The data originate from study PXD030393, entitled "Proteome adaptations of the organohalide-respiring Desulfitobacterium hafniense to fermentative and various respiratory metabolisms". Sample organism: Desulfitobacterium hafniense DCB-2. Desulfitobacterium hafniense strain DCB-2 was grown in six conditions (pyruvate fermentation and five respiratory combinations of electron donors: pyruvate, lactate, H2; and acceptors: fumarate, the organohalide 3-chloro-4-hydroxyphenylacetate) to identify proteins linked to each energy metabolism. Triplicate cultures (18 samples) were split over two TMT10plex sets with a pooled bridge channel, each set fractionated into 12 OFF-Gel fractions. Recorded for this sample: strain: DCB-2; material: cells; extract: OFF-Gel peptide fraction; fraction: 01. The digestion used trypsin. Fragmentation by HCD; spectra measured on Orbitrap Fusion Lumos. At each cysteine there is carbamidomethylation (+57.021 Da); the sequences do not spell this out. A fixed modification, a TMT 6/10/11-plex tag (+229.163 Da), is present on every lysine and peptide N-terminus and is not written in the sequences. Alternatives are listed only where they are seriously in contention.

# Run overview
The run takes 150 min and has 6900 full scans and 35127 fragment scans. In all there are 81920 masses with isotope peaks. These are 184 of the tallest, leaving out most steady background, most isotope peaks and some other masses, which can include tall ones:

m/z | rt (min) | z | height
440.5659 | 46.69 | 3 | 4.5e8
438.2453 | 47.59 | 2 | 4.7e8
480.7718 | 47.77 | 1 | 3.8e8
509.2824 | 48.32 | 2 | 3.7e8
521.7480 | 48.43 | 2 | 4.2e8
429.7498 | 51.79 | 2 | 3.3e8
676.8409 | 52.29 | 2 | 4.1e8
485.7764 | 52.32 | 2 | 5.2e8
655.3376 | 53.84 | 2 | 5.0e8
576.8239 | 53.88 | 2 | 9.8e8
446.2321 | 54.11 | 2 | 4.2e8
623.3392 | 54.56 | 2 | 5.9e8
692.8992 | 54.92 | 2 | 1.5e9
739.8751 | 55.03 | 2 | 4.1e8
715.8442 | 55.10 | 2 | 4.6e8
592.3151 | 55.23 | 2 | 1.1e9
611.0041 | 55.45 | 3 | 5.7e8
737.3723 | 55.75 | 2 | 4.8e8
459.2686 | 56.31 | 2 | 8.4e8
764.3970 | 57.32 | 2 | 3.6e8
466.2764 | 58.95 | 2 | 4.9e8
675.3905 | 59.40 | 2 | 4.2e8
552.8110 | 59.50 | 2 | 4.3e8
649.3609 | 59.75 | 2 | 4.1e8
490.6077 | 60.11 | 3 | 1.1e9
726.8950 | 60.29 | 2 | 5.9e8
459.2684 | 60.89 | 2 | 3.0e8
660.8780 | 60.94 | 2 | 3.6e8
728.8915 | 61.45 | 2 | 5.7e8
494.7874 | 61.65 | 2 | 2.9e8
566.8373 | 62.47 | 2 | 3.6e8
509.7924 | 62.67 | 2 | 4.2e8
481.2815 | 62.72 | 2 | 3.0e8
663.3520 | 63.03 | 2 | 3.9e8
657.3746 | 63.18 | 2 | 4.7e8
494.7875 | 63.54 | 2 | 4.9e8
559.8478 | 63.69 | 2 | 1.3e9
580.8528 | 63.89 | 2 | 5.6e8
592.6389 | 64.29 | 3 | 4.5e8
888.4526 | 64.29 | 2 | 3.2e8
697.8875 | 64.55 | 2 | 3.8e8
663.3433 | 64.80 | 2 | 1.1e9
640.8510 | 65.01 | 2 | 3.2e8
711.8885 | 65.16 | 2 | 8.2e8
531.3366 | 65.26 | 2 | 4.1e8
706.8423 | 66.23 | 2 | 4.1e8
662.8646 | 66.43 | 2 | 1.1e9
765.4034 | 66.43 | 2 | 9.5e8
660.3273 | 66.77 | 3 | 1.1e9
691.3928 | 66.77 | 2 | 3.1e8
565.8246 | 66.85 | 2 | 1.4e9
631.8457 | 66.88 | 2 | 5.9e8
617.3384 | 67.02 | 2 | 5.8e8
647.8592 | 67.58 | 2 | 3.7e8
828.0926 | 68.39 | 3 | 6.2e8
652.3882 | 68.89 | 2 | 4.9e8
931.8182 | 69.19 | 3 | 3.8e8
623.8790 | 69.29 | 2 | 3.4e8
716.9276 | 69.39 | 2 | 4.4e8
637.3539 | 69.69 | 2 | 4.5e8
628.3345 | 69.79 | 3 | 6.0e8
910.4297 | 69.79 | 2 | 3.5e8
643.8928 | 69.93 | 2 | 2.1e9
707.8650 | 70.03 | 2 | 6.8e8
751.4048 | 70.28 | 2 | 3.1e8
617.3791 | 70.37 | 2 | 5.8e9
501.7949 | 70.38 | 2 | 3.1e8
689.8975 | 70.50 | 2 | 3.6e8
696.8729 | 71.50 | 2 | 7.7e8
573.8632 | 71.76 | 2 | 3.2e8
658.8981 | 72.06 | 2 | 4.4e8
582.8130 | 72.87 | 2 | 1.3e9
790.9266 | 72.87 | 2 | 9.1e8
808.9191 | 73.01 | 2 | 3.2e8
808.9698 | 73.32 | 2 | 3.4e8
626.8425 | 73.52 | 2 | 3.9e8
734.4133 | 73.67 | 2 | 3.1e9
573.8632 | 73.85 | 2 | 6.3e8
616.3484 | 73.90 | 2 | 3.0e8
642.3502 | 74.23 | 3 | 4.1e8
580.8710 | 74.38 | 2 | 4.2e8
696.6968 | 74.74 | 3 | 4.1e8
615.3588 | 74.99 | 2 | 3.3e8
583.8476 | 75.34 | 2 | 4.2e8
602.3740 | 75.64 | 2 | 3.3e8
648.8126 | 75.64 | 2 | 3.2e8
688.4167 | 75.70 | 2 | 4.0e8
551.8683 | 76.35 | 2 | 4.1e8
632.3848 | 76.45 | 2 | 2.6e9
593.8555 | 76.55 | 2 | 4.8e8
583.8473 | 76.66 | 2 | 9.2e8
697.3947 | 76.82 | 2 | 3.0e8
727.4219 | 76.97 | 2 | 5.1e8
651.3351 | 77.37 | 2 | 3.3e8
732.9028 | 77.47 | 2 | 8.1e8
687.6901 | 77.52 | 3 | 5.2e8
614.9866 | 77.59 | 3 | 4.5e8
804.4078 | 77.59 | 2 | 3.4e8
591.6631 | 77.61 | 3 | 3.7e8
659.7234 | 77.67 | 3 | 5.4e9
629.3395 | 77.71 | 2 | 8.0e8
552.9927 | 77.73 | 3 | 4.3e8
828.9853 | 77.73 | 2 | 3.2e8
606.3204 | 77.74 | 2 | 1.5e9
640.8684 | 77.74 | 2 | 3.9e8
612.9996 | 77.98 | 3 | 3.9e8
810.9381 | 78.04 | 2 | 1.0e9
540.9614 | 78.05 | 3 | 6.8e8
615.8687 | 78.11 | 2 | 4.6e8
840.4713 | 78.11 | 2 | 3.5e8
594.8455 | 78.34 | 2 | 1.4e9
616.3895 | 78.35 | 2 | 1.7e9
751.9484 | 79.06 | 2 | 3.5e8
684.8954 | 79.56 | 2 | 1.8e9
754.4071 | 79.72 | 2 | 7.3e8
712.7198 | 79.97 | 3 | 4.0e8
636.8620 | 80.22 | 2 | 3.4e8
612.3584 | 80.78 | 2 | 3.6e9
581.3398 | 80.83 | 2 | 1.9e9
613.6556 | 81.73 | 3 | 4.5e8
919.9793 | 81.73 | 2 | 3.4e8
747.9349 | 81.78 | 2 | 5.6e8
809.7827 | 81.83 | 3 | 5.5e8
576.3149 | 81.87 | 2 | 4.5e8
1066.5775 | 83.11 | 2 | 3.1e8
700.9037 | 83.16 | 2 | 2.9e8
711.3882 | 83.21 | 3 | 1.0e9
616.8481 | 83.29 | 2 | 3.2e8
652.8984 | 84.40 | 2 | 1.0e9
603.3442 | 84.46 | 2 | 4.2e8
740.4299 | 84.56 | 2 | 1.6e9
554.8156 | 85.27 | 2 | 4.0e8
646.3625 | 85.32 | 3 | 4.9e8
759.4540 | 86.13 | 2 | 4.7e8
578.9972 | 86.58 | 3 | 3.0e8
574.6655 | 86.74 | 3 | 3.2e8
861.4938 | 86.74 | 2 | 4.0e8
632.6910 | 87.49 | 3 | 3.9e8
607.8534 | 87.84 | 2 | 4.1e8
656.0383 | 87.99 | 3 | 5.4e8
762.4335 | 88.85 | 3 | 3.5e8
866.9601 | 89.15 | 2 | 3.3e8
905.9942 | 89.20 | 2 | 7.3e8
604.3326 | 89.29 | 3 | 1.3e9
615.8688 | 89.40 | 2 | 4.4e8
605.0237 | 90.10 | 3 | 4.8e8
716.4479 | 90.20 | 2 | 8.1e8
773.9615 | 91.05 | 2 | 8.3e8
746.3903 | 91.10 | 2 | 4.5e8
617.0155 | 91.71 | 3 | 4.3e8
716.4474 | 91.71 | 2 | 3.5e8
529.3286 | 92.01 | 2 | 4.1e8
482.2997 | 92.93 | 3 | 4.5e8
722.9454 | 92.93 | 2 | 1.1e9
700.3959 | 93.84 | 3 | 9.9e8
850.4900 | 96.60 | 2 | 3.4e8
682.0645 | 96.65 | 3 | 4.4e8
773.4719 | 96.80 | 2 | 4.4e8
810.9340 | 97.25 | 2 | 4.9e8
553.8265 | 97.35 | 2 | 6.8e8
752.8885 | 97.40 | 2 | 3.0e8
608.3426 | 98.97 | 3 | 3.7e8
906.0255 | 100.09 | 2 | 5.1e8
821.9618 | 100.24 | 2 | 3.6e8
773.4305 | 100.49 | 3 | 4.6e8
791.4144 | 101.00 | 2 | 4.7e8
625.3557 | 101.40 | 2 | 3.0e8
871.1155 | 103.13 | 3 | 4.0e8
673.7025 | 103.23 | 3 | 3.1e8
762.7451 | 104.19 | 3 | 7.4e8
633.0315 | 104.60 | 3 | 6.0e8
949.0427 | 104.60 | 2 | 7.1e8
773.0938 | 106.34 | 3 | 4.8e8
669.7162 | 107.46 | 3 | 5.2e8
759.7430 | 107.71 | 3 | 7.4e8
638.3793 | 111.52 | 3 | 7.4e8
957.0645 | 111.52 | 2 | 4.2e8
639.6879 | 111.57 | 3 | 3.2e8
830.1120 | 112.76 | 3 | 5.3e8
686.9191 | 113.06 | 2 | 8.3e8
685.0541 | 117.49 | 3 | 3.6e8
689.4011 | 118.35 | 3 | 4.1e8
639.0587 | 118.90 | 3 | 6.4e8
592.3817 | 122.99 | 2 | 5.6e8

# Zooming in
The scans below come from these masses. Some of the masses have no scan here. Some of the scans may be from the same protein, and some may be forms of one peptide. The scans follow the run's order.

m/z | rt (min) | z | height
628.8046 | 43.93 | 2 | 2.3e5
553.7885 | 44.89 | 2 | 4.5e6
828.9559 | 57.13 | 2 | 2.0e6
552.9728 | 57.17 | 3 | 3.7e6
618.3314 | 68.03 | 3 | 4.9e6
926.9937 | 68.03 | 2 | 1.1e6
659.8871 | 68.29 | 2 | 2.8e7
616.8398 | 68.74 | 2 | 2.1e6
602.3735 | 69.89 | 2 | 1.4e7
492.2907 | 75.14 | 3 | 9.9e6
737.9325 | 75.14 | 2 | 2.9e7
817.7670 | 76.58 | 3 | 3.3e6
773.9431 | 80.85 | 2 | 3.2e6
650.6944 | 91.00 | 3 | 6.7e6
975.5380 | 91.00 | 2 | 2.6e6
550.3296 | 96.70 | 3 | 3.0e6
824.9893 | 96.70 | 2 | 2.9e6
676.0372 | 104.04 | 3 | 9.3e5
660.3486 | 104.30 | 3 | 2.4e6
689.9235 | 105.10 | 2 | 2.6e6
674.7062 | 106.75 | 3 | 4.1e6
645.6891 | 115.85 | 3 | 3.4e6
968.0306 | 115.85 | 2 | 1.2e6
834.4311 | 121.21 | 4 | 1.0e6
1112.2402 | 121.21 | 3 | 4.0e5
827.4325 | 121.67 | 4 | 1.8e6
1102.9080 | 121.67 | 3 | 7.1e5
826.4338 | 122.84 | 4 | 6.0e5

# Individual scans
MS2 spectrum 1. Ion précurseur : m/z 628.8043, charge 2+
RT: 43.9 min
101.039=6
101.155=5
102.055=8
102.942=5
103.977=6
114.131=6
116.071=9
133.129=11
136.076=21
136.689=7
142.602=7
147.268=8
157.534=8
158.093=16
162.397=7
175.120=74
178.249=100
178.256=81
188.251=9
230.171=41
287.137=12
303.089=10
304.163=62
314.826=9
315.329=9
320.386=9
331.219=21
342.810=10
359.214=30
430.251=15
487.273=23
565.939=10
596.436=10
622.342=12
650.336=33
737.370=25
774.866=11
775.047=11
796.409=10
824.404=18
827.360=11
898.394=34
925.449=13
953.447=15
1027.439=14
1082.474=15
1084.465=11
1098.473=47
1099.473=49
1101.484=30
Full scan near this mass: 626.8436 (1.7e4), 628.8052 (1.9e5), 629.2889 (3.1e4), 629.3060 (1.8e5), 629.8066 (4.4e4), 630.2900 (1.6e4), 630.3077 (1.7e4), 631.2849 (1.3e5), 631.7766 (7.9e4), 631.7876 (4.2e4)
Top hit: EAGYSSEER
Reliability: 99%
Not ruled out: none in contention
Fragment assignments: immonium E at 102.055, immonium Y at 136.076, y1-NH3 at 158.093, y1 at 175.120, whole tag at 230.171, y2-NH3 at 287.137, y2 at 304.163, a1 at 331.219, b1 at 359.214, b2 at 430.251, b3 at 487.273, a4 at 622.342, b4 at 650.336, b5 at 737.370, a6 at 796.409, b6 at 824.404, y7 at 827.360, y8 at 898.394, a7 at 925.449, b7 at 953.447

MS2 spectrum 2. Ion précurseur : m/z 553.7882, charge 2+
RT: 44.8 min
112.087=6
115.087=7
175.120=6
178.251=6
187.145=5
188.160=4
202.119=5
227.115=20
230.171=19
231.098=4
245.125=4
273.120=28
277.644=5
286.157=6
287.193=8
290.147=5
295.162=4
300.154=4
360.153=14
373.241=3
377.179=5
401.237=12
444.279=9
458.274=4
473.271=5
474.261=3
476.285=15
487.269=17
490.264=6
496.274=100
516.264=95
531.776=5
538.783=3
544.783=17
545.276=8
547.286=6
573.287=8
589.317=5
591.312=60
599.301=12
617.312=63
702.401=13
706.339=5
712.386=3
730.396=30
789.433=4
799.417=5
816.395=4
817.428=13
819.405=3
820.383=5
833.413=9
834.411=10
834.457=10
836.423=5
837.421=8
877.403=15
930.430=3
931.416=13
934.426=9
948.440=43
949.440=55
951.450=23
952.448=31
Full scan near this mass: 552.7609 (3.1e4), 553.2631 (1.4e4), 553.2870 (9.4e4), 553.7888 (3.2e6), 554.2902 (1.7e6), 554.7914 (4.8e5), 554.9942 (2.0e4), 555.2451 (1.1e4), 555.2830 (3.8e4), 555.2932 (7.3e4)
Top hit: GNDTLSRD
Reliability: 99%
Not ruled out: none in contention
Fragment assignments: immonium R-NH3 at 112.087, whole tag at 230.171, y2-NH3 at 273.120, b1 at 287.193, y2 at 290.147, y3-NH3 at 360.153, a2 at 373.241, y3 at 377.179, b2 at 401.237, internal-TLSR at 458.274, b7^2 at 487.269, y4 at 490.264, b3 at 516.264, parent-H2O^2 at 544.783, parent-NH3^2 at 545.276, a4 at 589.317, y5 at 591.312, b4-H2O at 599.301, b4 at 617.312, a5 at 702.401, y6 at 706.339, b5-H2O at 712.386, b5 at 730.396, a6 at 789.433, b6-H2O at 799.417, b6 at 817.428, y7 at 820.383

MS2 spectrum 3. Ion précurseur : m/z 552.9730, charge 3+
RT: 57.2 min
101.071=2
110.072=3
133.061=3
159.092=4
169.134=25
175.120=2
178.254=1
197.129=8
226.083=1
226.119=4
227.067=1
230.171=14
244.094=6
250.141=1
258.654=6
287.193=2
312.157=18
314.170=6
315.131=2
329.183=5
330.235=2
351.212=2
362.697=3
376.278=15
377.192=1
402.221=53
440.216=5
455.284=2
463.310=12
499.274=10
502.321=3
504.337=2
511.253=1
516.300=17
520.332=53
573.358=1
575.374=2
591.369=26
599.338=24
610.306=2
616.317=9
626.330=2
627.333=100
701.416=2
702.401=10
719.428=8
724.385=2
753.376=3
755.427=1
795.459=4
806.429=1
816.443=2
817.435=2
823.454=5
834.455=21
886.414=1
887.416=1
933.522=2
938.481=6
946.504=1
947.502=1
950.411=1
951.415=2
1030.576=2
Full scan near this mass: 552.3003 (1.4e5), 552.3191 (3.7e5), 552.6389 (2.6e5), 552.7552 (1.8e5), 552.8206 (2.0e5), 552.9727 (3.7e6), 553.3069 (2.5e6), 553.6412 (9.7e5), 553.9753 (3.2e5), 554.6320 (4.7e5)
Top hit: GDPQPVDQAGSK
Reliability: 99%
Not ruled out: none in contention
Fragment assignments: immonium Q at 101.071, internal-PV-CO at 169.134, internal-PV at 197.129, internal-PQ at 226.119, whole tag at 230.171, internal-DQ at 244.094, b1 at 287.193, internal-PVD at 312.157, internal-DQA at 315.131, y5-H2O^2 at 351.212, y1 at 376.278, b2 at 402.221, internal-QPVD at 440.216, y2 at 463.310, b3 at 499.274, y3-H2O at 502.321, internal-PVDQA at 511.253, y3 at 520.332, y4-H2O at 573.358, y4 at 591.369, a4 at 599.338, b4-NH3 at 610.306, b4 at 627.333, y5-H2O at 701.416, y5-NH3 at 702.401, y5 at 719.428, b5 at 724.385, a6 at 795.459, b6-NH3 at 806.429, y6-H2O at 816.443, y6-NH3 at 817.435, b6 at 823.454, y6 at 834.455, y7 at 933.522, b7 at 938.481, y8 at 1030.576

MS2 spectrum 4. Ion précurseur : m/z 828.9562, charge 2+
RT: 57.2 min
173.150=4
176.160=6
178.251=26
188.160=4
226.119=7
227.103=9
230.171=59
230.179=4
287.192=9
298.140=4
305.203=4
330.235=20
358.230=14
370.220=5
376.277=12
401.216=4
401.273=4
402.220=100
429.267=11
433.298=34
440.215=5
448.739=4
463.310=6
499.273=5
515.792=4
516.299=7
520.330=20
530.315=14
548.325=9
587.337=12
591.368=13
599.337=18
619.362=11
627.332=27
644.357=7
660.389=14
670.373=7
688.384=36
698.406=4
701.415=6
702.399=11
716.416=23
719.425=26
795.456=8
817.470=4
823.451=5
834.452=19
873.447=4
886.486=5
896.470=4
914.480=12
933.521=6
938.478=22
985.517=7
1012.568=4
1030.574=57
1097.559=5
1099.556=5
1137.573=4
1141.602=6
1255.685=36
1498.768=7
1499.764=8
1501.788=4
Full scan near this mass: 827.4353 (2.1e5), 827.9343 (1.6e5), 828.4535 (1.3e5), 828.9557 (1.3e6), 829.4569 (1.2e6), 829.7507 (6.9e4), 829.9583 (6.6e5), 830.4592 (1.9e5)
The same neutral mass as scan 3, at another charge and at about the same time. Shared peaks include scan 3's y1, y2, y3, y4, y5, y6, y7 and y8.
Top hit: GDPQPVDQAGSK
Reliability: 99%
Not ruled out: none in contention
Fragment assignments: internal-PQ at 226.119, whole tag at 230.171, b1 at 287.192, y1 at 376.277, b2 at 402.220, internal-QPVD at 440.215, y2 at 463.310, b3 at 499.273, y8^2 at 515.792, y3 at 520.330, y4 at 591.368, a4 at 599.337, b4 at 627.332, y5-H2O at 701.415, y5-NH3 at 702.399, y5 at 719.425, a6 at 795.456, b6 at 823.451, y6 at 834.452, y7 at 933.521, b7 at 938.478, y8-H2O at 1012.568, y8 at 1030.574, b9 at 1137.573, y9-NH3 at 1141.602, y10 at 1255.685

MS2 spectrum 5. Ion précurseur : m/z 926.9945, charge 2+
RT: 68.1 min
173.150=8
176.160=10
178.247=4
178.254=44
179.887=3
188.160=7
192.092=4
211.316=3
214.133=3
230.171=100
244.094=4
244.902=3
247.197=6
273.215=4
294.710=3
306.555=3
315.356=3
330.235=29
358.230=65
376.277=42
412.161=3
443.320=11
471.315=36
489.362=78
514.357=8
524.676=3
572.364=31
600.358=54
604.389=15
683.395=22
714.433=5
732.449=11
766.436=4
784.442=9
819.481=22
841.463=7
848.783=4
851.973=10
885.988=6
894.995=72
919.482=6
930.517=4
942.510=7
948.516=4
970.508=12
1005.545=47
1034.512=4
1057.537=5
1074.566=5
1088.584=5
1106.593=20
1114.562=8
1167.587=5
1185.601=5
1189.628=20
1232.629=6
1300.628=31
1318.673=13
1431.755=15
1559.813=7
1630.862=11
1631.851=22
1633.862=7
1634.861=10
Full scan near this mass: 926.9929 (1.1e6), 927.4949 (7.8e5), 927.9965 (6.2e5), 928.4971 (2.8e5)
Top hit: QLEM[Oxidation]TGESQDLK
Reliability: 99%
Not ruled out: none in contention
Fragment assignments: whole tag at 230.171, internal-QD at 244.094, a1 at 330.235, b1 at 358.230, y1 at 376.277, a2 at 443.320, b2 at 471.315, y2 at 489.362, a3 at 572.364, b3 at 600.358, y3 at 604.389, b4-CH4SO at 683.395, y4-H2O at 714.433, y4 at 732.449, b5-CH4SO at 784.442, y5 at 819.481, b6-CH4SO at 841.463, parent-CH4SO^2 at 894.995, y6-H2O at 930.517, y6 at 948.516, b7-CH4SO at 970.508, y7 at 1005.545, b7 at 1034.512, b8-CH4SO at 1057.537, y8-H2O at 1088.584, y8 at 1106.593, b9-CH4SO at 1185.601, y9-CH4SO at 1189.628, b10-CH4SO at 1300.628, y10-CH4SO at 1318.673, y11-CH4SO at 1431.755

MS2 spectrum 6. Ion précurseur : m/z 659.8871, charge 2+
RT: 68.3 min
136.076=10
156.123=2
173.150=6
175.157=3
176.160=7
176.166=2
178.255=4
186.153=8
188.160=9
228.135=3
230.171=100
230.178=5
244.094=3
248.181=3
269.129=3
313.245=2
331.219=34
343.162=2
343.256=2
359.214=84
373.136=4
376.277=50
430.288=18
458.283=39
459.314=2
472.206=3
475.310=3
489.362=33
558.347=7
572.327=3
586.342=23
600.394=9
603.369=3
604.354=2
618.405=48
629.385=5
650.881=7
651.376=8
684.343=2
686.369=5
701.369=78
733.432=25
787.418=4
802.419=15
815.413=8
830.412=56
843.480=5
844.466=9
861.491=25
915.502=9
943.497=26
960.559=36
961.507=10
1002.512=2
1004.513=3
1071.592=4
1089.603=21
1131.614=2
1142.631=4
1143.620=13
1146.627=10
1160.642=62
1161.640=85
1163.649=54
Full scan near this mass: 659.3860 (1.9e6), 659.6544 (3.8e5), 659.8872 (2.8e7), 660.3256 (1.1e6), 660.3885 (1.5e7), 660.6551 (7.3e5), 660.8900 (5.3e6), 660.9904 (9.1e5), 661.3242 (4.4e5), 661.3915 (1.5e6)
Top hit: EVQDELK
Reliability: 99%
Not ruled out: none in contention
Fragment assignments: internal-VQ at 228.135, whole tag at 230.171, internal-QD at 244.094, a1 at 331.219, internal-VQD at 343.162, b1 at 359.214, internal-QDE at 373.136, y1 at 376.277, a2 at 430.288, b2 at 458.283, internal-VQDE at 472.206, y2 at 489.362, a3 at 558.347, b3 at 586.342, y3-H2O at 600.394, y3 at 618.405, parent-H2O^2 at 650.881, parent-NH3^2 at 651.376, b4-NH3 at 684.343, b4 at 701.369, y4 at 733.432, a5 at 802.419, b5 at 830.412, y5-H2O at 843.480, y5-NH3 at 844.466, y5 at 861.491, a6 at 915.502, b6 at 943.497, y6 at 960.559

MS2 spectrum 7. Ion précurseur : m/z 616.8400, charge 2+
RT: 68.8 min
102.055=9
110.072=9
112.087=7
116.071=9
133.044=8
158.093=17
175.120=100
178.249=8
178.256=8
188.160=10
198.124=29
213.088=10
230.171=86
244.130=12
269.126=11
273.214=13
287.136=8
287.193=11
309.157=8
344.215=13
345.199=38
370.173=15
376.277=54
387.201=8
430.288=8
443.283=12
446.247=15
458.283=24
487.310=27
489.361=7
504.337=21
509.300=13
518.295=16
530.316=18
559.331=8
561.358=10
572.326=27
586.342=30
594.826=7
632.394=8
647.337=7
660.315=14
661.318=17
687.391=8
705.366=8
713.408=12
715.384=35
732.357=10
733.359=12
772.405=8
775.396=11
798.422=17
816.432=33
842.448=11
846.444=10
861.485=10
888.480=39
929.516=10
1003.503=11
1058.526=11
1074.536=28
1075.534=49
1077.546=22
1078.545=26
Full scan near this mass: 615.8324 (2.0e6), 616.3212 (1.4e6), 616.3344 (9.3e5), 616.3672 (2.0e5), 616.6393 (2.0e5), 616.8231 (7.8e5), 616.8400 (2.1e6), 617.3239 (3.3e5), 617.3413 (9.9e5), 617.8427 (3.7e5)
Top hit: DIQETLER
Reliability: 99%
Not ruled out: none in contention
Fragment assignments: immonium E at 102.055, immonium R-NH3 at 112.087, y1-NH3 at 158.093, y1 at 175.120, whole tag at 230.171, y2-NH3 at 287.136, b1 at 345.199, a2 at 430.288, b2 at 458.283, y4 at 518.295, b3 at 586.342, y5 at 647.337, a4 at 687.391, b4 at 715.384, y6 at 775.396, b5-H2O at 798.422, b5 at 816.432, y7 at 888.480, b6 at 929.516

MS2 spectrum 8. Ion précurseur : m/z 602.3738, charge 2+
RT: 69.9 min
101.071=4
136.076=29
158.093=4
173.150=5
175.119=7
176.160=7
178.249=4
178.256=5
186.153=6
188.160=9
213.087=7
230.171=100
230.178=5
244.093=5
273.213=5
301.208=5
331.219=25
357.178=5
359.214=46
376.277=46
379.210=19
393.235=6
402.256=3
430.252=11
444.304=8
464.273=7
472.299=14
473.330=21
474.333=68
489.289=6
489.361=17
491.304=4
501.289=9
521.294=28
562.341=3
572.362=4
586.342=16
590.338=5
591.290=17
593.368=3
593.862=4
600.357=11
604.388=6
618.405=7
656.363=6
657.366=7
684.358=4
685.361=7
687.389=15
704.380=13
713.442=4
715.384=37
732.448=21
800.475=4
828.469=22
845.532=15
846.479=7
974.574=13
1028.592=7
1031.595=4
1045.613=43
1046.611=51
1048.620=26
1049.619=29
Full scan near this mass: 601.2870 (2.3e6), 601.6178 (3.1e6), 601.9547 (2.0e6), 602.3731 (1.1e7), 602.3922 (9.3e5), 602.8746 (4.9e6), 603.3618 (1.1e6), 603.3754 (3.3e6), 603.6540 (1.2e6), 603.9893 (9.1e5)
Top hit: AEAVIDK
Reliability: 90%
Not ruled out: none in contention
Fragment assignments: whole tag at 230.171, a1 at 273.213, b1 at 301.208, y1 at 376.277, a2 at 402.256, b2 at 430.252, y2 at 491.304, b3 at 501.289, a4 at 572.362, parent-H2O^2 at 593.368, parent-NH3^2 at 593.862, b4 at 600.357, y3 at 604.388, b5 at 713.442, a6 at 800.475, b6 at 828.469

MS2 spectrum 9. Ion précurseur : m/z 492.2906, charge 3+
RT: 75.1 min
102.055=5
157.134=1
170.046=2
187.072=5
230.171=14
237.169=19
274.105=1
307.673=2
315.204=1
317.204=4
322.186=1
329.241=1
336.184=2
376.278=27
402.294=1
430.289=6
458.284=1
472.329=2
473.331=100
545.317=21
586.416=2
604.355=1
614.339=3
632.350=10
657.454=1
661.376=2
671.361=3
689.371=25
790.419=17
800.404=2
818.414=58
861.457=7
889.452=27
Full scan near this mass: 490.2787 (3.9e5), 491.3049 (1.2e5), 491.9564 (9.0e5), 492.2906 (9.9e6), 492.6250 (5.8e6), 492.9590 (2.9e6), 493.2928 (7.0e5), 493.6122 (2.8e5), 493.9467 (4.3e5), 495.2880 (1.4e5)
Top hit: SLDSGEALPK
Reliability: 99%
Not ruled out: none in contention
Fragment assignments: immonium E at 102.055, internal-GE at 187.072, whole tag at 230.171, y2^2 at 237.169, internal-SGE at 274.105, b1 at 317.204, y1 at 376.278, a2 at 402.294, b2 at 430.289, y2 at 473.331, b3 at 545.317, y3 at 586.416, a4 at 604.355, b4-H2O at 614.339, b4 at 632.350, y4 at 657.454, a5 at 661.376, b5-H2O at 671.361, b5 at 689.371, a6 at 790.419, b6-H2O at 800.404, b6 at 818.414, a7 at 861.457, b7 at 889.452

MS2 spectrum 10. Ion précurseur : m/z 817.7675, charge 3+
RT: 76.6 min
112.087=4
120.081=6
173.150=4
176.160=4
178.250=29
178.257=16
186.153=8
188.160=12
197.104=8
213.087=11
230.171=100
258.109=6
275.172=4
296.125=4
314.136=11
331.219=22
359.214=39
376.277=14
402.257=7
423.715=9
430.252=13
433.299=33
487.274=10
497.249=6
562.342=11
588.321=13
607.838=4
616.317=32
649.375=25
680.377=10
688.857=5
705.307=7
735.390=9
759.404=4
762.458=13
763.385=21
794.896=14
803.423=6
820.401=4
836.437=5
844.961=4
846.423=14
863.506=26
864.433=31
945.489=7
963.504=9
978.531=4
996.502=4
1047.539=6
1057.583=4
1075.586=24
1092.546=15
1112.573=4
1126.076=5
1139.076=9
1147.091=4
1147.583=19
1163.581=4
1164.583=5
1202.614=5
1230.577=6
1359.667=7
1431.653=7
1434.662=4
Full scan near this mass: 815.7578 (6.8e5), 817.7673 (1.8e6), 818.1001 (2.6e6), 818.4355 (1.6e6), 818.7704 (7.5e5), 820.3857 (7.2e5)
Top hit: EAGEFTVEAGRPDTLSEGK
Reliability: 99%
Not ruled out: none in contention
Fragment assignments: immonium R-NH3 at 112.087, immonium F at 120.081, internal-PD at 213.087, whole tag at 230.171, internal-AGE at 258.109, internal-PDT-H2O at 296.125, internal-PDT at 314.136, a1 at 331.219, b1 at 359.214, y1 at 376.277, a2 at 402.257, b2 at 430.252, y2 at 433.299, b3 at 487.274, y3 at 562.342, a4 at 588.321, y9-NH3^2 at 607.838, b4 at 616.317, y4 at 649.375, y11^2 at 680.377, b11^2 at 688.857, a5 at 735.390, y5 at 762.458, b5 at 763.385, b13^2 at 794.896, y14-NH3^2 at 836.437, y14^2 at 844.961, b6-H2O at 846.423, y6 at 863.506, b6 at 864.433, b7 at 963.504, y7 at 978.531, y8-H2O at 1057.583, y8 at 1075.586, b8 at 1092.546, b9 at 1163.581, b9 13C at 1164.583, b11-NH3 at 1359.667

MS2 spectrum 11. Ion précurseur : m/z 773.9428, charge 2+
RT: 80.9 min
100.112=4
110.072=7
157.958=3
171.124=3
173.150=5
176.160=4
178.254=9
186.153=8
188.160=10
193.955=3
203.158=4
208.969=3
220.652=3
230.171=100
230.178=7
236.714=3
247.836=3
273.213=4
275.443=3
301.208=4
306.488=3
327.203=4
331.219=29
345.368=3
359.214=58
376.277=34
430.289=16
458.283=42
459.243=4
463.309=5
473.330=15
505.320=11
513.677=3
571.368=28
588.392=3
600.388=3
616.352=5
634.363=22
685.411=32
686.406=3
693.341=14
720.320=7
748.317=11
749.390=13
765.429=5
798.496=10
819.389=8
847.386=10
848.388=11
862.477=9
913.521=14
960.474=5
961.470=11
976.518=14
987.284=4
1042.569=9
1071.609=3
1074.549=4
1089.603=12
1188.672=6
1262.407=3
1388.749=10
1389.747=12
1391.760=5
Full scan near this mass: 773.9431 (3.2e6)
Top hit: EVIDENLEK
Reliability: 85%
Not ruled out: none in contention
Fragment assignments: whole tag at 230.171, a1 at 331.219, b1 at 359.214, y1 at 376.277, a2 at 430.289, b2 at 458.283, y2 at 505.320, b3 at 571.368, y3-H2O at 600.388, parent-NH3^2 at 765.429, y6 at 976.518, b7 at 1042.569, y7 at 1089.603, y8 at 1188.672

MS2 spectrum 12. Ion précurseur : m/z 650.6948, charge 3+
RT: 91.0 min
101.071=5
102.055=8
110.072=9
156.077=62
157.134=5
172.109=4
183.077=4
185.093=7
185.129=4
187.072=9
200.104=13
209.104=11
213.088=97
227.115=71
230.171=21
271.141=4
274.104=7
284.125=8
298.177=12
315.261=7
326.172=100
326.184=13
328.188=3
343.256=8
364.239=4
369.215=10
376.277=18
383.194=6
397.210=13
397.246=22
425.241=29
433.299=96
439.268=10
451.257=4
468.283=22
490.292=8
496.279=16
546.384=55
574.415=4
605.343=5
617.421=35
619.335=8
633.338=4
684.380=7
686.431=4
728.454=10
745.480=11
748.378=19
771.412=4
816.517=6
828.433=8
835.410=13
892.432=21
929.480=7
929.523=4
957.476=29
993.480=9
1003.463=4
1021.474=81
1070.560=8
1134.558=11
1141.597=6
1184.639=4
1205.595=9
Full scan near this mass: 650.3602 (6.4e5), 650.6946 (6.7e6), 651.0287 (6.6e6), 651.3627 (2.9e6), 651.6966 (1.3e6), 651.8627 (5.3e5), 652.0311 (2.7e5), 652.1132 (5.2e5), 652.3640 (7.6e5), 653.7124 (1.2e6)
Top hit: IM[Oxidation]EESGELAQAIGK
Reliability: 99%
Not ruled out: none in contention
Fragment assignments: immonium Q at 101.071, immonium E at 102.055, whole tag at 230.171, internal-AQA at 271.141, internal-ESG at 274.104, a1 at 315.261, b1 at 343.256, y1 at 376.277, y2 at 433.299, b2 at 490.292, y3 at 546.384, y4 at 617.421, b3 at 619.335, b4-CH4SO at 684.380, y5-NH3 at 728.454, y5 at 745.480, b4 at 748.378, b5-CH4SO at 771.412, y6 at 816.517, b6-CH4SO at 828.433, b5 at 835.410, b6 at 892.432, b7-CH4SO at 957.476, a7 at 993.480, b7-H2O at 1003.463, b7 at 1021.474, b8-CH4SO at 1070.560, b8 at 1134.558, b9-CH4SO at 1141.597, b9 at 1205.595

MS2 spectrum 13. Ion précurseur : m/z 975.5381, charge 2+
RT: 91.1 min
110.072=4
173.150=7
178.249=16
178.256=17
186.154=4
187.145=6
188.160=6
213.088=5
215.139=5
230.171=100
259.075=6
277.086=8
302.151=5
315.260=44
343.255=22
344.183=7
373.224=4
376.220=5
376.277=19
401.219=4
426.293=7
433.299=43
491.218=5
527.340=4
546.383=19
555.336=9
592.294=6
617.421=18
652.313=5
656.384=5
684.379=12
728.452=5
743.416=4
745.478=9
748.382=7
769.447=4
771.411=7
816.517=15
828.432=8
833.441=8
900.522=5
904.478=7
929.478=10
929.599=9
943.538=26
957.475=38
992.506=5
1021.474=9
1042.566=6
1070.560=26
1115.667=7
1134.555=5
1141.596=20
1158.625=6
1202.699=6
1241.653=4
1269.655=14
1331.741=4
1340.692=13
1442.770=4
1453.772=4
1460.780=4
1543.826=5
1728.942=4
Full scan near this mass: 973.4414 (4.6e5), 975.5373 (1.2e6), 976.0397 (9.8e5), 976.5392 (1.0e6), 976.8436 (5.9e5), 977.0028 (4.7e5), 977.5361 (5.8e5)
The same neutral mass as scan 12, at another charge and at about the same time. Shared peaks include scan 12's b7, b8, y1, y2, y3, y4, y5 and y6.
Top hit: IM[Oxidation]EESGELAQAIGK
Reliability: 99%
Not ruled out: none in contention
Fragment assignments: whole tag at 230.171, a1 at 315.260, b1 at 343.255, y1 at 376.277, b2-CH4SO at 426.293, y2 at 433.299, y3 at 546.383, b3-CH4SO at 555.336, y4 at 617.421, b4-CH4SO at 684.379, y5-NH3 at 728.452, y5 at 745.478, b4 at 748.382, b5-CH4SO at 771.411, y6 at 816.517, b6-CH4SO at 828.432, y7 at 929.599, parent-CH4SO^2 at 943.538, b7-CH4SO at 957.475, b7 at 1021.474, b8-CH4SO at 1070.560, y9 at 1115.667, b8 at 1134.555, b9-CH4SO at 1141.596, y10 at 1202.699, b10-CH4SO at 1269.655, y11 at 1331.741, b11-CH4SO at 1340.692, y12-H2O at 1442.770, b12-CH4SO at 1453.772, y12 at 1460.780, y13-CH4SO at 1543.826

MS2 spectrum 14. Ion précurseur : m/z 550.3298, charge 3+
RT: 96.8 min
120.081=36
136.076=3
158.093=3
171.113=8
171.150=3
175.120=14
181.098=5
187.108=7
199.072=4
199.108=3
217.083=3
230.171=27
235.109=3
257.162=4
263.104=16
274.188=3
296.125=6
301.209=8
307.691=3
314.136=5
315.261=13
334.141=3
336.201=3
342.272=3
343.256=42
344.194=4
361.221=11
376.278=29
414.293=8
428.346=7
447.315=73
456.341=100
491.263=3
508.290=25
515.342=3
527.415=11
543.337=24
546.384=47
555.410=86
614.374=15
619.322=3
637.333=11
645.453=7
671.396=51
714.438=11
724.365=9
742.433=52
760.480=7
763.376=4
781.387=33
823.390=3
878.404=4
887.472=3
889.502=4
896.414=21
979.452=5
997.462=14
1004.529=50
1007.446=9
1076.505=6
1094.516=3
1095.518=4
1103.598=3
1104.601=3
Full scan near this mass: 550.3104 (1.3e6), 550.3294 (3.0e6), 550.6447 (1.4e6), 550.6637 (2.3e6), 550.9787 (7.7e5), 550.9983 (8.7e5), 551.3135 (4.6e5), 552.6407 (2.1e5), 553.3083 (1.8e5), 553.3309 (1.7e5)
Top hit: ALEAGAFDVVAK
Reliability: 99%
Not ruled out: none in contention
Fragment assignments: immonium F at 120.081, internal-VA at 171.113, whole tag at 230.171, internal-FD-CO at 235.109, internal-FD at 263.104, b1 at 301.209, internal-AFD at 334.141, y1 at 376.278, b2 at 414.293, y2 at 447.315, a3 at 515.342, b3 at 543.337, y3 at 546.384, b4 at 614.374, y4 at 645.453, b5 at 671.396, a6 at 714.438, b6 at 742.433, y5 at 760.480, b7 at 889.502, b8 at 1004.529, b9 at 1103.598, b9 13C at 1104.601

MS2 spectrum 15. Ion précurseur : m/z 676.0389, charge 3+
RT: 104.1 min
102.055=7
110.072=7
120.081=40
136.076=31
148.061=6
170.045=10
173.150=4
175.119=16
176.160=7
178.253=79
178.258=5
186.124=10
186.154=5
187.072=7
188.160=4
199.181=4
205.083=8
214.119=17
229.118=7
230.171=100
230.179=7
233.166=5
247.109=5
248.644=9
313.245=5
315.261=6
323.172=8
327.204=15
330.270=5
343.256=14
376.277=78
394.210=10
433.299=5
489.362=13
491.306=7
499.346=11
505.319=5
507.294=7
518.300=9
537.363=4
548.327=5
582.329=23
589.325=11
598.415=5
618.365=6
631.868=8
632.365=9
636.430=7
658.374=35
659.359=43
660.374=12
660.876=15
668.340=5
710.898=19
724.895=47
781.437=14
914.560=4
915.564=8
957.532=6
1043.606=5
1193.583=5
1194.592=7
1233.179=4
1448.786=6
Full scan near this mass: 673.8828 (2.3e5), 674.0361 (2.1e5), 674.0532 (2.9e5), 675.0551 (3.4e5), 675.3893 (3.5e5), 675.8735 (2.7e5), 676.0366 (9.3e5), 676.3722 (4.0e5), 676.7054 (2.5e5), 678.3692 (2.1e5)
Top hit: W[Trp->Kynurenin]KEEQVGELFIGE
Reliability: 85%
Not ruled out: none in contention
Fragment assignments: immonium E at 102.055, immonium F at 120.081, y1 at 148.061, y2-H2O at 187.072, y2 at 205.083, whole tag at 230.171, b4^2 at 518.300, b5^2 at 582.329, b6^2 at 631.868, b6^2 13C at 632.365, b7^2 at 660.374, b7^2 13C at 660.876, b8^2 at 724.895, b9^2 at 781.437, b8 at 1448.786

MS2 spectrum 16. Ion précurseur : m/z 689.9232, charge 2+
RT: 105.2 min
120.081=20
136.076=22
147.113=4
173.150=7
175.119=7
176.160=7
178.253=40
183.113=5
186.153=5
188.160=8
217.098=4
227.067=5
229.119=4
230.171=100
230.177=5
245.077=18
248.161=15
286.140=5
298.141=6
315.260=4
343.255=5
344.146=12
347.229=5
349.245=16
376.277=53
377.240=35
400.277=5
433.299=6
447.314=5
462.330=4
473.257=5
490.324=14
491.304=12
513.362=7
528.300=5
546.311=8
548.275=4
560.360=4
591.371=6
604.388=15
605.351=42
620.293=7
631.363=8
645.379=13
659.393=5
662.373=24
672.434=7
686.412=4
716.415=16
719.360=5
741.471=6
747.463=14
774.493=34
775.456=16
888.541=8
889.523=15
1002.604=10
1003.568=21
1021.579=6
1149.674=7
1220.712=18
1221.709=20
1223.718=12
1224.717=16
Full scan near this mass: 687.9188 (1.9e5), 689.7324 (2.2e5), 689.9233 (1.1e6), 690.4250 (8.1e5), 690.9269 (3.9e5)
Top hit: FIN[Deamidated]GILDK
Reliability: 99%
Not ruled out: none in contention
Fragment assignments: immonium F at 120.081, internal-IN[Deamidated] at 229.119, whole tag at 230.171, internal-IN[Deamidated]G at 286.140, a1 at 349.245, y1 at 376.277, b1 at 377.240, a2 at 462.330, b2 at 490.324, y2 at 491.304, y3 at 604.388, b3 at 605.351, b4 at 662.373, a5 at 747.463, y5 at 774.493, b5 at 775.456, b6 at 888.541, y6 at 889.523, y7 at 1002.604, b7 at 1003.568

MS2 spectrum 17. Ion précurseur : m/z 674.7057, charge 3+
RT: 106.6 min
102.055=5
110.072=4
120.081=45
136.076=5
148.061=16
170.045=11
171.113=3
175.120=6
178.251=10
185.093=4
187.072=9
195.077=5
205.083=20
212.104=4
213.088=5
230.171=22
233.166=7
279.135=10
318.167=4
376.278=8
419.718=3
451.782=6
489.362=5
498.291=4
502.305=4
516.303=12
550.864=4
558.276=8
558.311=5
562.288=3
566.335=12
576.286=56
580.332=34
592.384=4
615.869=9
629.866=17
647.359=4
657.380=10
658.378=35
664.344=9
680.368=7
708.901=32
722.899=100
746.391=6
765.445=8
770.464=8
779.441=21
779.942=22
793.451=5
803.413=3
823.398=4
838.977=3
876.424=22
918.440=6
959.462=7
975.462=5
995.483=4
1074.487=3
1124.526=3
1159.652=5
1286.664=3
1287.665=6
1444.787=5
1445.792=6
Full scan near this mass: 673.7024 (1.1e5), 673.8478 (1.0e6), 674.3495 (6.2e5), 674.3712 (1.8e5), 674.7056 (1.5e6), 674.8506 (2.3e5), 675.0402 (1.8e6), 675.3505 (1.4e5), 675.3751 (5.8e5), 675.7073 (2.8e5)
Compared with scan 15, this peptide measures about 4.00 Da lighter. Shared peaks include that scan's y1 and y2. Shifted by that mass, divided by the ion's charge: scan 15's b4^2 to 516.303, b5^2 to 580.332, b6^2 to 629.866, b7^2 to 658.378, b8 to 1444.787.
Top hit: WKEEQVGELFIGE
Reliability: 99%
Not ruled out: none in contention
Fragment assignments: immonium E at 102.055, immonium F at 120.081, y1 at 148.061, internal-IG at 171.113, y2-H2O at 187.072, y2 at 205.083, whole tag at 230.171, y3 at 318.167, b3^2 at 451.782, b4^2 at 516.303, b5^2 at 580.332, b6^2 at 629.866, b7^2 at 658.378, b8^2 at 722.899, b9^2 at 779.441, b9^2 13C at 779.942, b5 at 1159.652, b8 at 1444.787, b8 13C at 1445.792

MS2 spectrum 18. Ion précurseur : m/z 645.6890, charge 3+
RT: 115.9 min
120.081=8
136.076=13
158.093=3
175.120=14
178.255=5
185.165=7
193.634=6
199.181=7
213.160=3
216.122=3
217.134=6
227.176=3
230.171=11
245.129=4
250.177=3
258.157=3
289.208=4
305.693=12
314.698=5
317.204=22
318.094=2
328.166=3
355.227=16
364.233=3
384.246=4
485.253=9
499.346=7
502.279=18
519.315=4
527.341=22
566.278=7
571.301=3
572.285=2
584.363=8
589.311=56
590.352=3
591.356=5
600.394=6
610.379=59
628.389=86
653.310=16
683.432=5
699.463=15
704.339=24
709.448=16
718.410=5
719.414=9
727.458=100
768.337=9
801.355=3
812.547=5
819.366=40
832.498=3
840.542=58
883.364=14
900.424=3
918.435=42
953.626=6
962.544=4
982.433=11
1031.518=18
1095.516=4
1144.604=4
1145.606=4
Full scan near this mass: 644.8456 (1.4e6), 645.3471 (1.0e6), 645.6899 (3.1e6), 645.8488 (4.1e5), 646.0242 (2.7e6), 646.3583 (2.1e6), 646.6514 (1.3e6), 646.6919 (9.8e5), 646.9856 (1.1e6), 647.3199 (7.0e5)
Top hit: SPITVLIVDDSPFM[Oxidation]R
Reliability: 99%
Not ruled out: none in contention
Fragment assignments: immonium F at 120.081, y1-NH3 at 158.093, y1 at 175.120, internal-VL-CO at 185.165, internal-LI-CO at 199.181, internal-VL at 213.160, internal-PF-CO at 217.134, internal-LI at 227.176, whole tag at 230.171, internal-PF at 245.129, y2-CH4SO at 258.157, a1 at 289.208, b1 at 317.204, internal-DDS at 318.094, a3 at 499.346, y4-CH4SO at 502.279, b3 at 527.341, y4 at 566.278, y5-CH4SO at 589.311, a4 at 600.394, b4-H2O at 610.379, b4 at 628.389, y5 at 653.310, a5 at 699.463, y6-CH4SO at 704.339, b5-H2O at 709.448, b5 at 727.458, y6 at 768.337, a6 at 812.547, y7-CH4SO at 819.366, b6 at 840.542, y7 at 883.364, y8-CH4SO at 918.435, b7 at 953.626, y8 at 982.433, y9-CH4SO at 1031.518, y9 at 1095.516, y10-CH4SO at 1144.604, y10-CH4SO 13C at 1145.606

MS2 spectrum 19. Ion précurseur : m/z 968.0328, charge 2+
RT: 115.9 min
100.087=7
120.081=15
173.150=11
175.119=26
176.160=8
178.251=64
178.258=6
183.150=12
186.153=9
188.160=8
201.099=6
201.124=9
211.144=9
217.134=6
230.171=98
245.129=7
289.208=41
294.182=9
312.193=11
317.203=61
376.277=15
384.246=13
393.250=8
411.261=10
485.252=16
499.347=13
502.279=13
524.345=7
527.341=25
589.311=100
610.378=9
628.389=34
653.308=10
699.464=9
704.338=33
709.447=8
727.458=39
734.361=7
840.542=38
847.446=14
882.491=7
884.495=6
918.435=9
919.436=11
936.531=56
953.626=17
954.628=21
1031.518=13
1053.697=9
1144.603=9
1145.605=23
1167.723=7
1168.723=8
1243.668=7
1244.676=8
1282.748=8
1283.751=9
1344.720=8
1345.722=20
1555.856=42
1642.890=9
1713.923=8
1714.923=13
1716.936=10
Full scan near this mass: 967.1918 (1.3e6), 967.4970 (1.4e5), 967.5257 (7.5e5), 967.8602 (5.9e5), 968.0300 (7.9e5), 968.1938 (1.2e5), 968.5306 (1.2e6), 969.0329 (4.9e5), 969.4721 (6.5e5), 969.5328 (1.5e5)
Same neutral mass as scan 18, in a different charge state and at about the same time. The peaks in common include scan 18's b1, b3, b4, b5, b6, b7, y1 and y5.
Top hit: SPITVLIVDDSPFM[Oxidation]R
Reliability: 99%
Not ruled out: none in contention
Fragment assignments: immonium F at 120.081, y1 at 175.119, whole tag at 230.171, a1 at 289.208, internal-PIT-H2O at 294.182, internal-PIT at 312.193, b1 at 317.203, internal-PITV at 411.261, a3 at 499.347, y4-CH4SO at 502.279, internal-PITVL at 524.345, b3 at 527.341, y5-CH4SO at 589.311, b4-H2O at 610.378, b4 at 628.389, y5 at 653.308, a5 at 699.464, y6-CH4SO at 704.338, b5-H2O at 709.447, b5 at 727.458, b6 at 840.542, y8-CH4SO at 918.435, b7 at 953.626, y9-CH4SO at 1031.518, y10-CH4SO at 1144.603, b9 at 1167.723, b9 13C at 1168.723, y11-CH4SO at 1243.668, y11-CH4SO 13C at 1244.676, b10 at 1282.748, b10 13C at 1283.751, y12-CH4SO at 1344.720

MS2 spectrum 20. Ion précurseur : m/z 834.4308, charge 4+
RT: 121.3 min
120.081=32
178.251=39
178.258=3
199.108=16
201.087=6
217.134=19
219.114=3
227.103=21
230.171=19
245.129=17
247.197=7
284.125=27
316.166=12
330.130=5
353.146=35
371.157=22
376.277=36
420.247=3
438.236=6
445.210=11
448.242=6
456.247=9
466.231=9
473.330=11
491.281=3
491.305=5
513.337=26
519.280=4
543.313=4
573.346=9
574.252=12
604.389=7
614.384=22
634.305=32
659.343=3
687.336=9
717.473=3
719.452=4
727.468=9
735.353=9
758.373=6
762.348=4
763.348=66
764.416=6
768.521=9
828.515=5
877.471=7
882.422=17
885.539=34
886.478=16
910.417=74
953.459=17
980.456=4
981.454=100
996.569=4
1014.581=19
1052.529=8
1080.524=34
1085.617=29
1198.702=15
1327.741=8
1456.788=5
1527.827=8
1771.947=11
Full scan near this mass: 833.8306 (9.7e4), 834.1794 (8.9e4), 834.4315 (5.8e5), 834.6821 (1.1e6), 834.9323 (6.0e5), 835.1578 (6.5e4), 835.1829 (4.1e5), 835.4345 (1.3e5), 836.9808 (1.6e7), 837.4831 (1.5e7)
Top hit: W[Dioxidation]ADEFAVPEGSIPFAEELAEGTLTHK
Reliability: 90%
Not ruled out: none in contention
Fragment assignments: immonium F at 120.081, internal-PE-CO at 199.108, internal-AE at 201.087, internal-PF-CO at 217.134, internal-FA at 219.114, internal-PE at 227.103, whole tag at 230.171, internal-PF at 245.129, internal-PEG at 284.125, internal-PFA at 316.166, internal-AEE at 330.130, internal-PEGS at 371.157, y1 at 376.277, a1 at 420.247, internal-PFAE at 445.210, b1 at 448.242, a2 at 491.281, y2 at 513.337, b2 at 519.280, y8^2 at 543.313, internal-PFAEE at 574.252, y3 at 614.384, b3 at 634.305, internal-PFAEEL at 687.336, y4 at 727.468, a4 at 735.353, b4 at 763.348, y12^2 at 764.416, y5 at 828.515, y14-H2O^2 at 877.471, a5 at 882.422, y6 at 885.539, y14^2 at 886.478, b5 at 910.417, a6 at 953.459, b6 at 981.454, y7-H2O at 996.569, y7 at 1014.581, a7 at 1052.529, b7 at 1080.524, y8 at 1085.617, y9 at 1198.702, y10 at 1327.741, y11 at 1456.788, y12 at 1527.827, y14 at 1771.947

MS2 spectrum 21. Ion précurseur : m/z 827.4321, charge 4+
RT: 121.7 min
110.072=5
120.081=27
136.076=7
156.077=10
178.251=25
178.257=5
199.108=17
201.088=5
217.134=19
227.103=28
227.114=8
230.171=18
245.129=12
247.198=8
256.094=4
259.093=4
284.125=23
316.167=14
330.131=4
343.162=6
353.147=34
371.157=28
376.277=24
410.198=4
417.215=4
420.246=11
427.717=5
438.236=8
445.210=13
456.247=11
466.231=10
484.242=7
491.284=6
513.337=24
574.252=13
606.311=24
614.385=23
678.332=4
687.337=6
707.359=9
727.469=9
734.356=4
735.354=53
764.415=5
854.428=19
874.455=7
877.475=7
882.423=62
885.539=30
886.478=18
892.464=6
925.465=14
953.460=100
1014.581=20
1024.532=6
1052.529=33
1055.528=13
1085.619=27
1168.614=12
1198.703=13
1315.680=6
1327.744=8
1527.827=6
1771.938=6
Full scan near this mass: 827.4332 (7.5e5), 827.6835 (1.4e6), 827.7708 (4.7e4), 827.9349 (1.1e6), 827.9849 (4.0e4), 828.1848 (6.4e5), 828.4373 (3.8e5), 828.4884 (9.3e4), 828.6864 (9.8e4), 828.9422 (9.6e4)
Compared with scan 20, this peptide measures about 27.99 Da lighter. Shared peaks include that scan's y7, y8, y9, y10, y12, y12^2, y14 and y14^2. Moved by the same mass: that scan's b1 to 420.246, b2 to 491.284, b3 to 606.311, b4 to 735.354, b5 to 882.423.
Top hit: W[Trp->Kynurenin]ADEFAVPEGSIPFAEELAEGTLTHK
Reliability: 90%
Not ruled out: none in contention
Fragment assignments: immonium H at 110.072, immonium F at 120.081, internal-PE-CO at 199.108, internal-AE at 201.088, internal-PF-CO at 217.134, internal-PE at 227.103, whole tag at 230.171, internal-PF at 245.129, internal-EE at 259.093, internal-PEG at 284.125, internal-PFA at 316.167, internal-AEE at 330.131, internal-PEGS at 371.157, y1 at 376.277, b1 at 420.246, internal-PFAE at 445.210, internal-PEGSI at 484.242, b2 at 491.284, y2 at 513.337, internal-PFAEE at 574.252, b3 at 606.311, y3 at 614.385, internal-PFAEEL at 687.337, a4 at 707.359, y4 at 727.469, b4 at 735.354, y12^2 at 764.415, a5 at 854.428, y14-H2O^2 at 877.475, b5 at 882.423, y6 at 885.539, y14^2 at 886.478, a6 at 925.465, b6 at 953.460, y7 at 1014.581, a7 at 1024.532, b7 at 1052.529, y8 at 1085.619, y9 at 1198.703, y10 at 1327.744, y12 at 1527.827, y14 at 1771.938

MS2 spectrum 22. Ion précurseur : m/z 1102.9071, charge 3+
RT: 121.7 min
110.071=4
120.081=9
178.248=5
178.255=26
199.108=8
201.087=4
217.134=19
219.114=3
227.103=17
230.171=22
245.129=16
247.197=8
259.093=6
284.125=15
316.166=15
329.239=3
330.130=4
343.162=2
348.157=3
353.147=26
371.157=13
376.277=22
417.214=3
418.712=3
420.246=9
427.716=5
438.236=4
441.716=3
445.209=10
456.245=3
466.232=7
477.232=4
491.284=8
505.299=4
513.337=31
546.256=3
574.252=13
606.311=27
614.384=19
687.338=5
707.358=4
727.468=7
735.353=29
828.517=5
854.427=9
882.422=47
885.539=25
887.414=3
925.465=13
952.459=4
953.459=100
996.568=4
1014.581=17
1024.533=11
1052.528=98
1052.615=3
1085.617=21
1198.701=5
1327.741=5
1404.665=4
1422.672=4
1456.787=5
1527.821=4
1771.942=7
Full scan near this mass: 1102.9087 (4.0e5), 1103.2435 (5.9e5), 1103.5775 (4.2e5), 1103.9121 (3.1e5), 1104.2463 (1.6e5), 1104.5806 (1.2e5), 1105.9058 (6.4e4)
The same neutral mass as scan 21, in a different charge state and at about the same time. The peaks in common include that scan's y4, y6, y7, y8, y9, y10, y12 and y14.
Top hit: W[Trp->Kynurenin]ADEFAVPEGSIPFAEELAEGTLTHK
Reliability: 90%
Not ruled out: none in contention
Fragment assignments: immonium H at 110.071, immonium F at 120.081, internal-PE-CO at 199.108, internal-AE at 201.087, internal-PF-CO at 217.134, internal-FA at 219.114, internal-PE at 227.103, whole tag at 230.171, internal-PF at 245.129, internal-EE at 259.093, internal-PEG at 284.125, internal-PFA at 316.166, internal-AEE at 330.130, internal-EFA at 348.157, internal-PEGS at 371.157, y1 at 376.277, b1 at 420.246, internal-PFAE at 445.209, b2 at 491.284, y2 at 513.337, internal-PFAEE at 574.252, b3 at 606.311, y3 at 614.384, internal-PFAEEL at 687.338, a4 at 707.358, y4 at 727.468, b4 at 735.353, y5 at 828.517, a5 at 854.427, b5 at 882.422, y6 at 885.539, a6 at 925.465, b6 at 953.459, y7-H2O at 996.568, y7 at 1014.581, a7 at 1024.533, b7 at 1052.528, y8 at 1085.617, y9 at 1198.701, y10 at 1327.741, b11-H2O at 1404.665, b11 at 1422.672, y11 at 1456.787, y12 at 1527.821, y14 at 1771.942

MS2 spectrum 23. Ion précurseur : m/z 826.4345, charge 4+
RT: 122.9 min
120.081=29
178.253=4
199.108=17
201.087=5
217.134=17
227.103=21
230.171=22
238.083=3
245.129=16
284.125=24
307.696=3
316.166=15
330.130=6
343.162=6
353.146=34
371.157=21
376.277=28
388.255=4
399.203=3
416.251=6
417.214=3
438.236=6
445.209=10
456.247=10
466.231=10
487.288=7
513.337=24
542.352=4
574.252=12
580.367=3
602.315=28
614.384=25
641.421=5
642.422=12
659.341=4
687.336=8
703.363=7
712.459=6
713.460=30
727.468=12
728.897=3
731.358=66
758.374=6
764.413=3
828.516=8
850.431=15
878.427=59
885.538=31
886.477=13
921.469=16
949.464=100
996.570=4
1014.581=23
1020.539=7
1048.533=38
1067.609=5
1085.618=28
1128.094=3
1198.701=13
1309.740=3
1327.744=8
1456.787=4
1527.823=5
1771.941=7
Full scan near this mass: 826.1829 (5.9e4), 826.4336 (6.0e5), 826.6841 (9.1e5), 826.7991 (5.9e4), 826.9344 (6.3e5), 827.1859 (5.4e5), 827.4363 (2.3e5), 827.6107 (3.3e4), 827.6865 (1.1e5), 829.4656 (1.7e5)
Compared with scan 21, this peptide measures about 3.99 Da lighter. Shared peaks include scan 21's y7, y8, y9, y10, y12, y12^2, y14 and y14^2. Moved by the same mass: that scan's b1 to 416.251, b2 to 487.288, b3 to 602.315, b4 to 731.358, b5 to 878.427.
Top hit: WADEFAVPEGSIPFAEELAEGTLTHK
Reliability: 99%
Not ruled out: none in contention
Fragment assignments: immonium F at 120.081, internal-PE-CO at 199.108, internal-AE at 201.087, internal-PF-CO at 217.134, internal-PE at 227.103, whole tag at 230.171, internal-PF at 245.129, internal-PEG at 284.125, y3^2 at 307.696, internal-PFA at 316.166, internal-AEE at 330.130, internal-PEGS at 371.157, y1 at 376.277, a1 at 388.255, b1 at 416.251, internal-PFAE at 445.209, b2 at 487.288, y2 at 513.337, internal-PFAEE at 574.252, b3 at 602.315, y3 at 614.384, internal-PFAEEL at 687.336, a4 at 703.363, y4 at 727.468, y11^2 at 728.897, b4 at 731.358, y12^2 at 764.413, y5 at 828.516, a5 at 850.431, b5 at 878.427, y6 at 885.538, y14^2 at 886.477, a6 at 921.469, b6 at 949.464, y7-H2O at 996.570, y7 at 1014.581, a7 at 1020.539, b7 at 1048.533, y8-H2O at 1067.609, y8 at 1085.618, y19^2 at 1128.094, y9 at 1198.701, y10-H2O at 1309.740, y10 at 1327.744, y11 at 1456.787, y12 at 1527.823, y14 at 1771.941

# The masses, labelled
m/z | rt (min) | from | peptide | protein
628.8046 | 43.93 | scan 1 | EAGYSSEER | Coproporphyrinogen dehydrogenase (B8FQT6)
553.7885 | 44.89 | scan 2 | GNDTLSRD | nusB
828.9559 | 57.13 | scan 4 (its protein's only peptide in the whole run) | GDPQPVDQAGSK | Prokaryotic membrane lipoprotein lipid attachment site profile (B8FUF6) (rests on one peptide)
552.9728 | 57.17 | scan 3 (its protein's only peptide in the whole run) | GDPQPVDQAGSK | Prokaryotic membrane lipoprotein lipid attachment site profile (B8FUF6) (rests on one peptide)
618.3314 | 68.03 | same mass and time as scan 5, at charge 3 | QLEM[Oxidation]TGESQDLK | nusB
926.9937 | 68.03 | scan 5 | QLEM[Oxidation]TGESQDLK | nusB
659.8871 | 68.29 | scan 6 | EVQDELK | Fumarylacetoacetate (FAA) hydrolase (B8FRA4)
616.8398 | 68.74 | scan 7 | DIQETLER | Coproporphyrinogen dehydrogenase (B8FQT6)
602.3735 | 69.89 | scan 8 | AEAVIDK | Fumarylacetoacetate (FAA) hydrolase (B8FRA4)
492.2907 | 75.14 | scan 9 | SLDSGEALPK | cheB
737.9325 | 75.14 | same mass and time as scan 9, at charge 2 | SLDSGEALPK | cheB
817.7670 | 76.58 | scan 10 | EAGEFTVEAGRPDTLSEGK | Coproporphyrinogen dehydrogenase (B8FQT6)
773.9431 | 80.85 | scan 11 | EVIDENLEK | nusB
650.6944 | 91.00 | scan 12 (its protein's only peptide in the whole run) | IM[Oxidation]EESGELAQAIGK | MazG nucleotide pyrophosphohydrolase (B8FVM9) (rests on one peptide)
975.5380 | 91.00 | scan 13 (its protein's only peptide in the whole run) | IM[Oxidation]EESGELAQAIGK | MazG nucleotide pyrophosphohydrolase (B8FVM9) (rests on one peptide)
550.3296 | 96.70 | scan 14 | ALEAGAFDVVAK | cheB
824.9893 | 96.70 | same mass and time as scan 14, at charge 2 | ALEAGAFDVVAK | cheB
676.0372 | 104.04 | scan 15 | W[Trp->Kynurenin]KEEQVGELFIGE | Fumarylacetoacetate (FAA) hydrolase (B8FRA4)
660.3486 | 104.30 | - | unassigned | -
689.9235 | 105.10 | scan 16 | FIN[Deamidated]GILDK | nusB
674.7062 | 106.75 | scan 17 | WKEEQVGELFIGE | Fumarylacetoacetate (FAA) hydrolase (B8FRA4)
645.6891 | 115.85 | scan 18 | SPITVLIVDDSPFM[Oxidation]R | cheB
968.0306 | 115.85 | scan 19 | SPITVLIVDDSPFM[Oxidation]R | cheB
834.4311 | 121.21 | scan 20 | W[Dioxidation]ADEFAVPEGSIPFAEELAEGTLTHK | nusB
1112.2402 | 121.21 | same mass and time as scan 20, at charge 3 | W[Dioxidation]ADEFAVPEGSIPFAEELAEGTLTHK | nusB
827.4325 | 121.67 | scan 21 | W[Trp->Kynurenin]ADEFAVPEGSIPFAEELAEGTLTHK | nusB
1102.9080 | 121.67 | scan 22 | W[Trp->Kynurenin]ADEFAVPEGSIPFAEELAEGTLTHK | nusB
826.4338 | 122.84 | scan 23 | WADEFAVPEGSIPFAEELAEGTLTHK | nusB

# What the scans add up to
- Scans 1, 7 and 10: 3 peptides of Coproporphyrinogen dehydrogenase (Dhaf_3606, B8FQT6). These scans cover residues 144-152, 279-297 and 363-370 of its 518 residues.
- Scans 2, 5, 11, 16, 20, 21, 22 and 23: 5 peptides of Transcription antitermination protein NusB (nusB, B8FQ61). These scans cover residues 16-27, 33-67, 122-129 and 141-148 of its 148 residues.
- Scans 6, 8, 15 and 17: 3 peptides of Fumarylacetoacetate (FAA) hydrolase (Dhaf_1979, B8FRA4). These scans cover residues 74-80, 91-97 and 193-205 of its 205 residues.
- Scans 9, 14, 18 and 19: 3 peptides of Protein-glutamate methylesterase/protein-glutamine glutaminase (cheB, Q24T61). These scans cover residues 6-20, 100-111 and 190-199 of its 392 residues.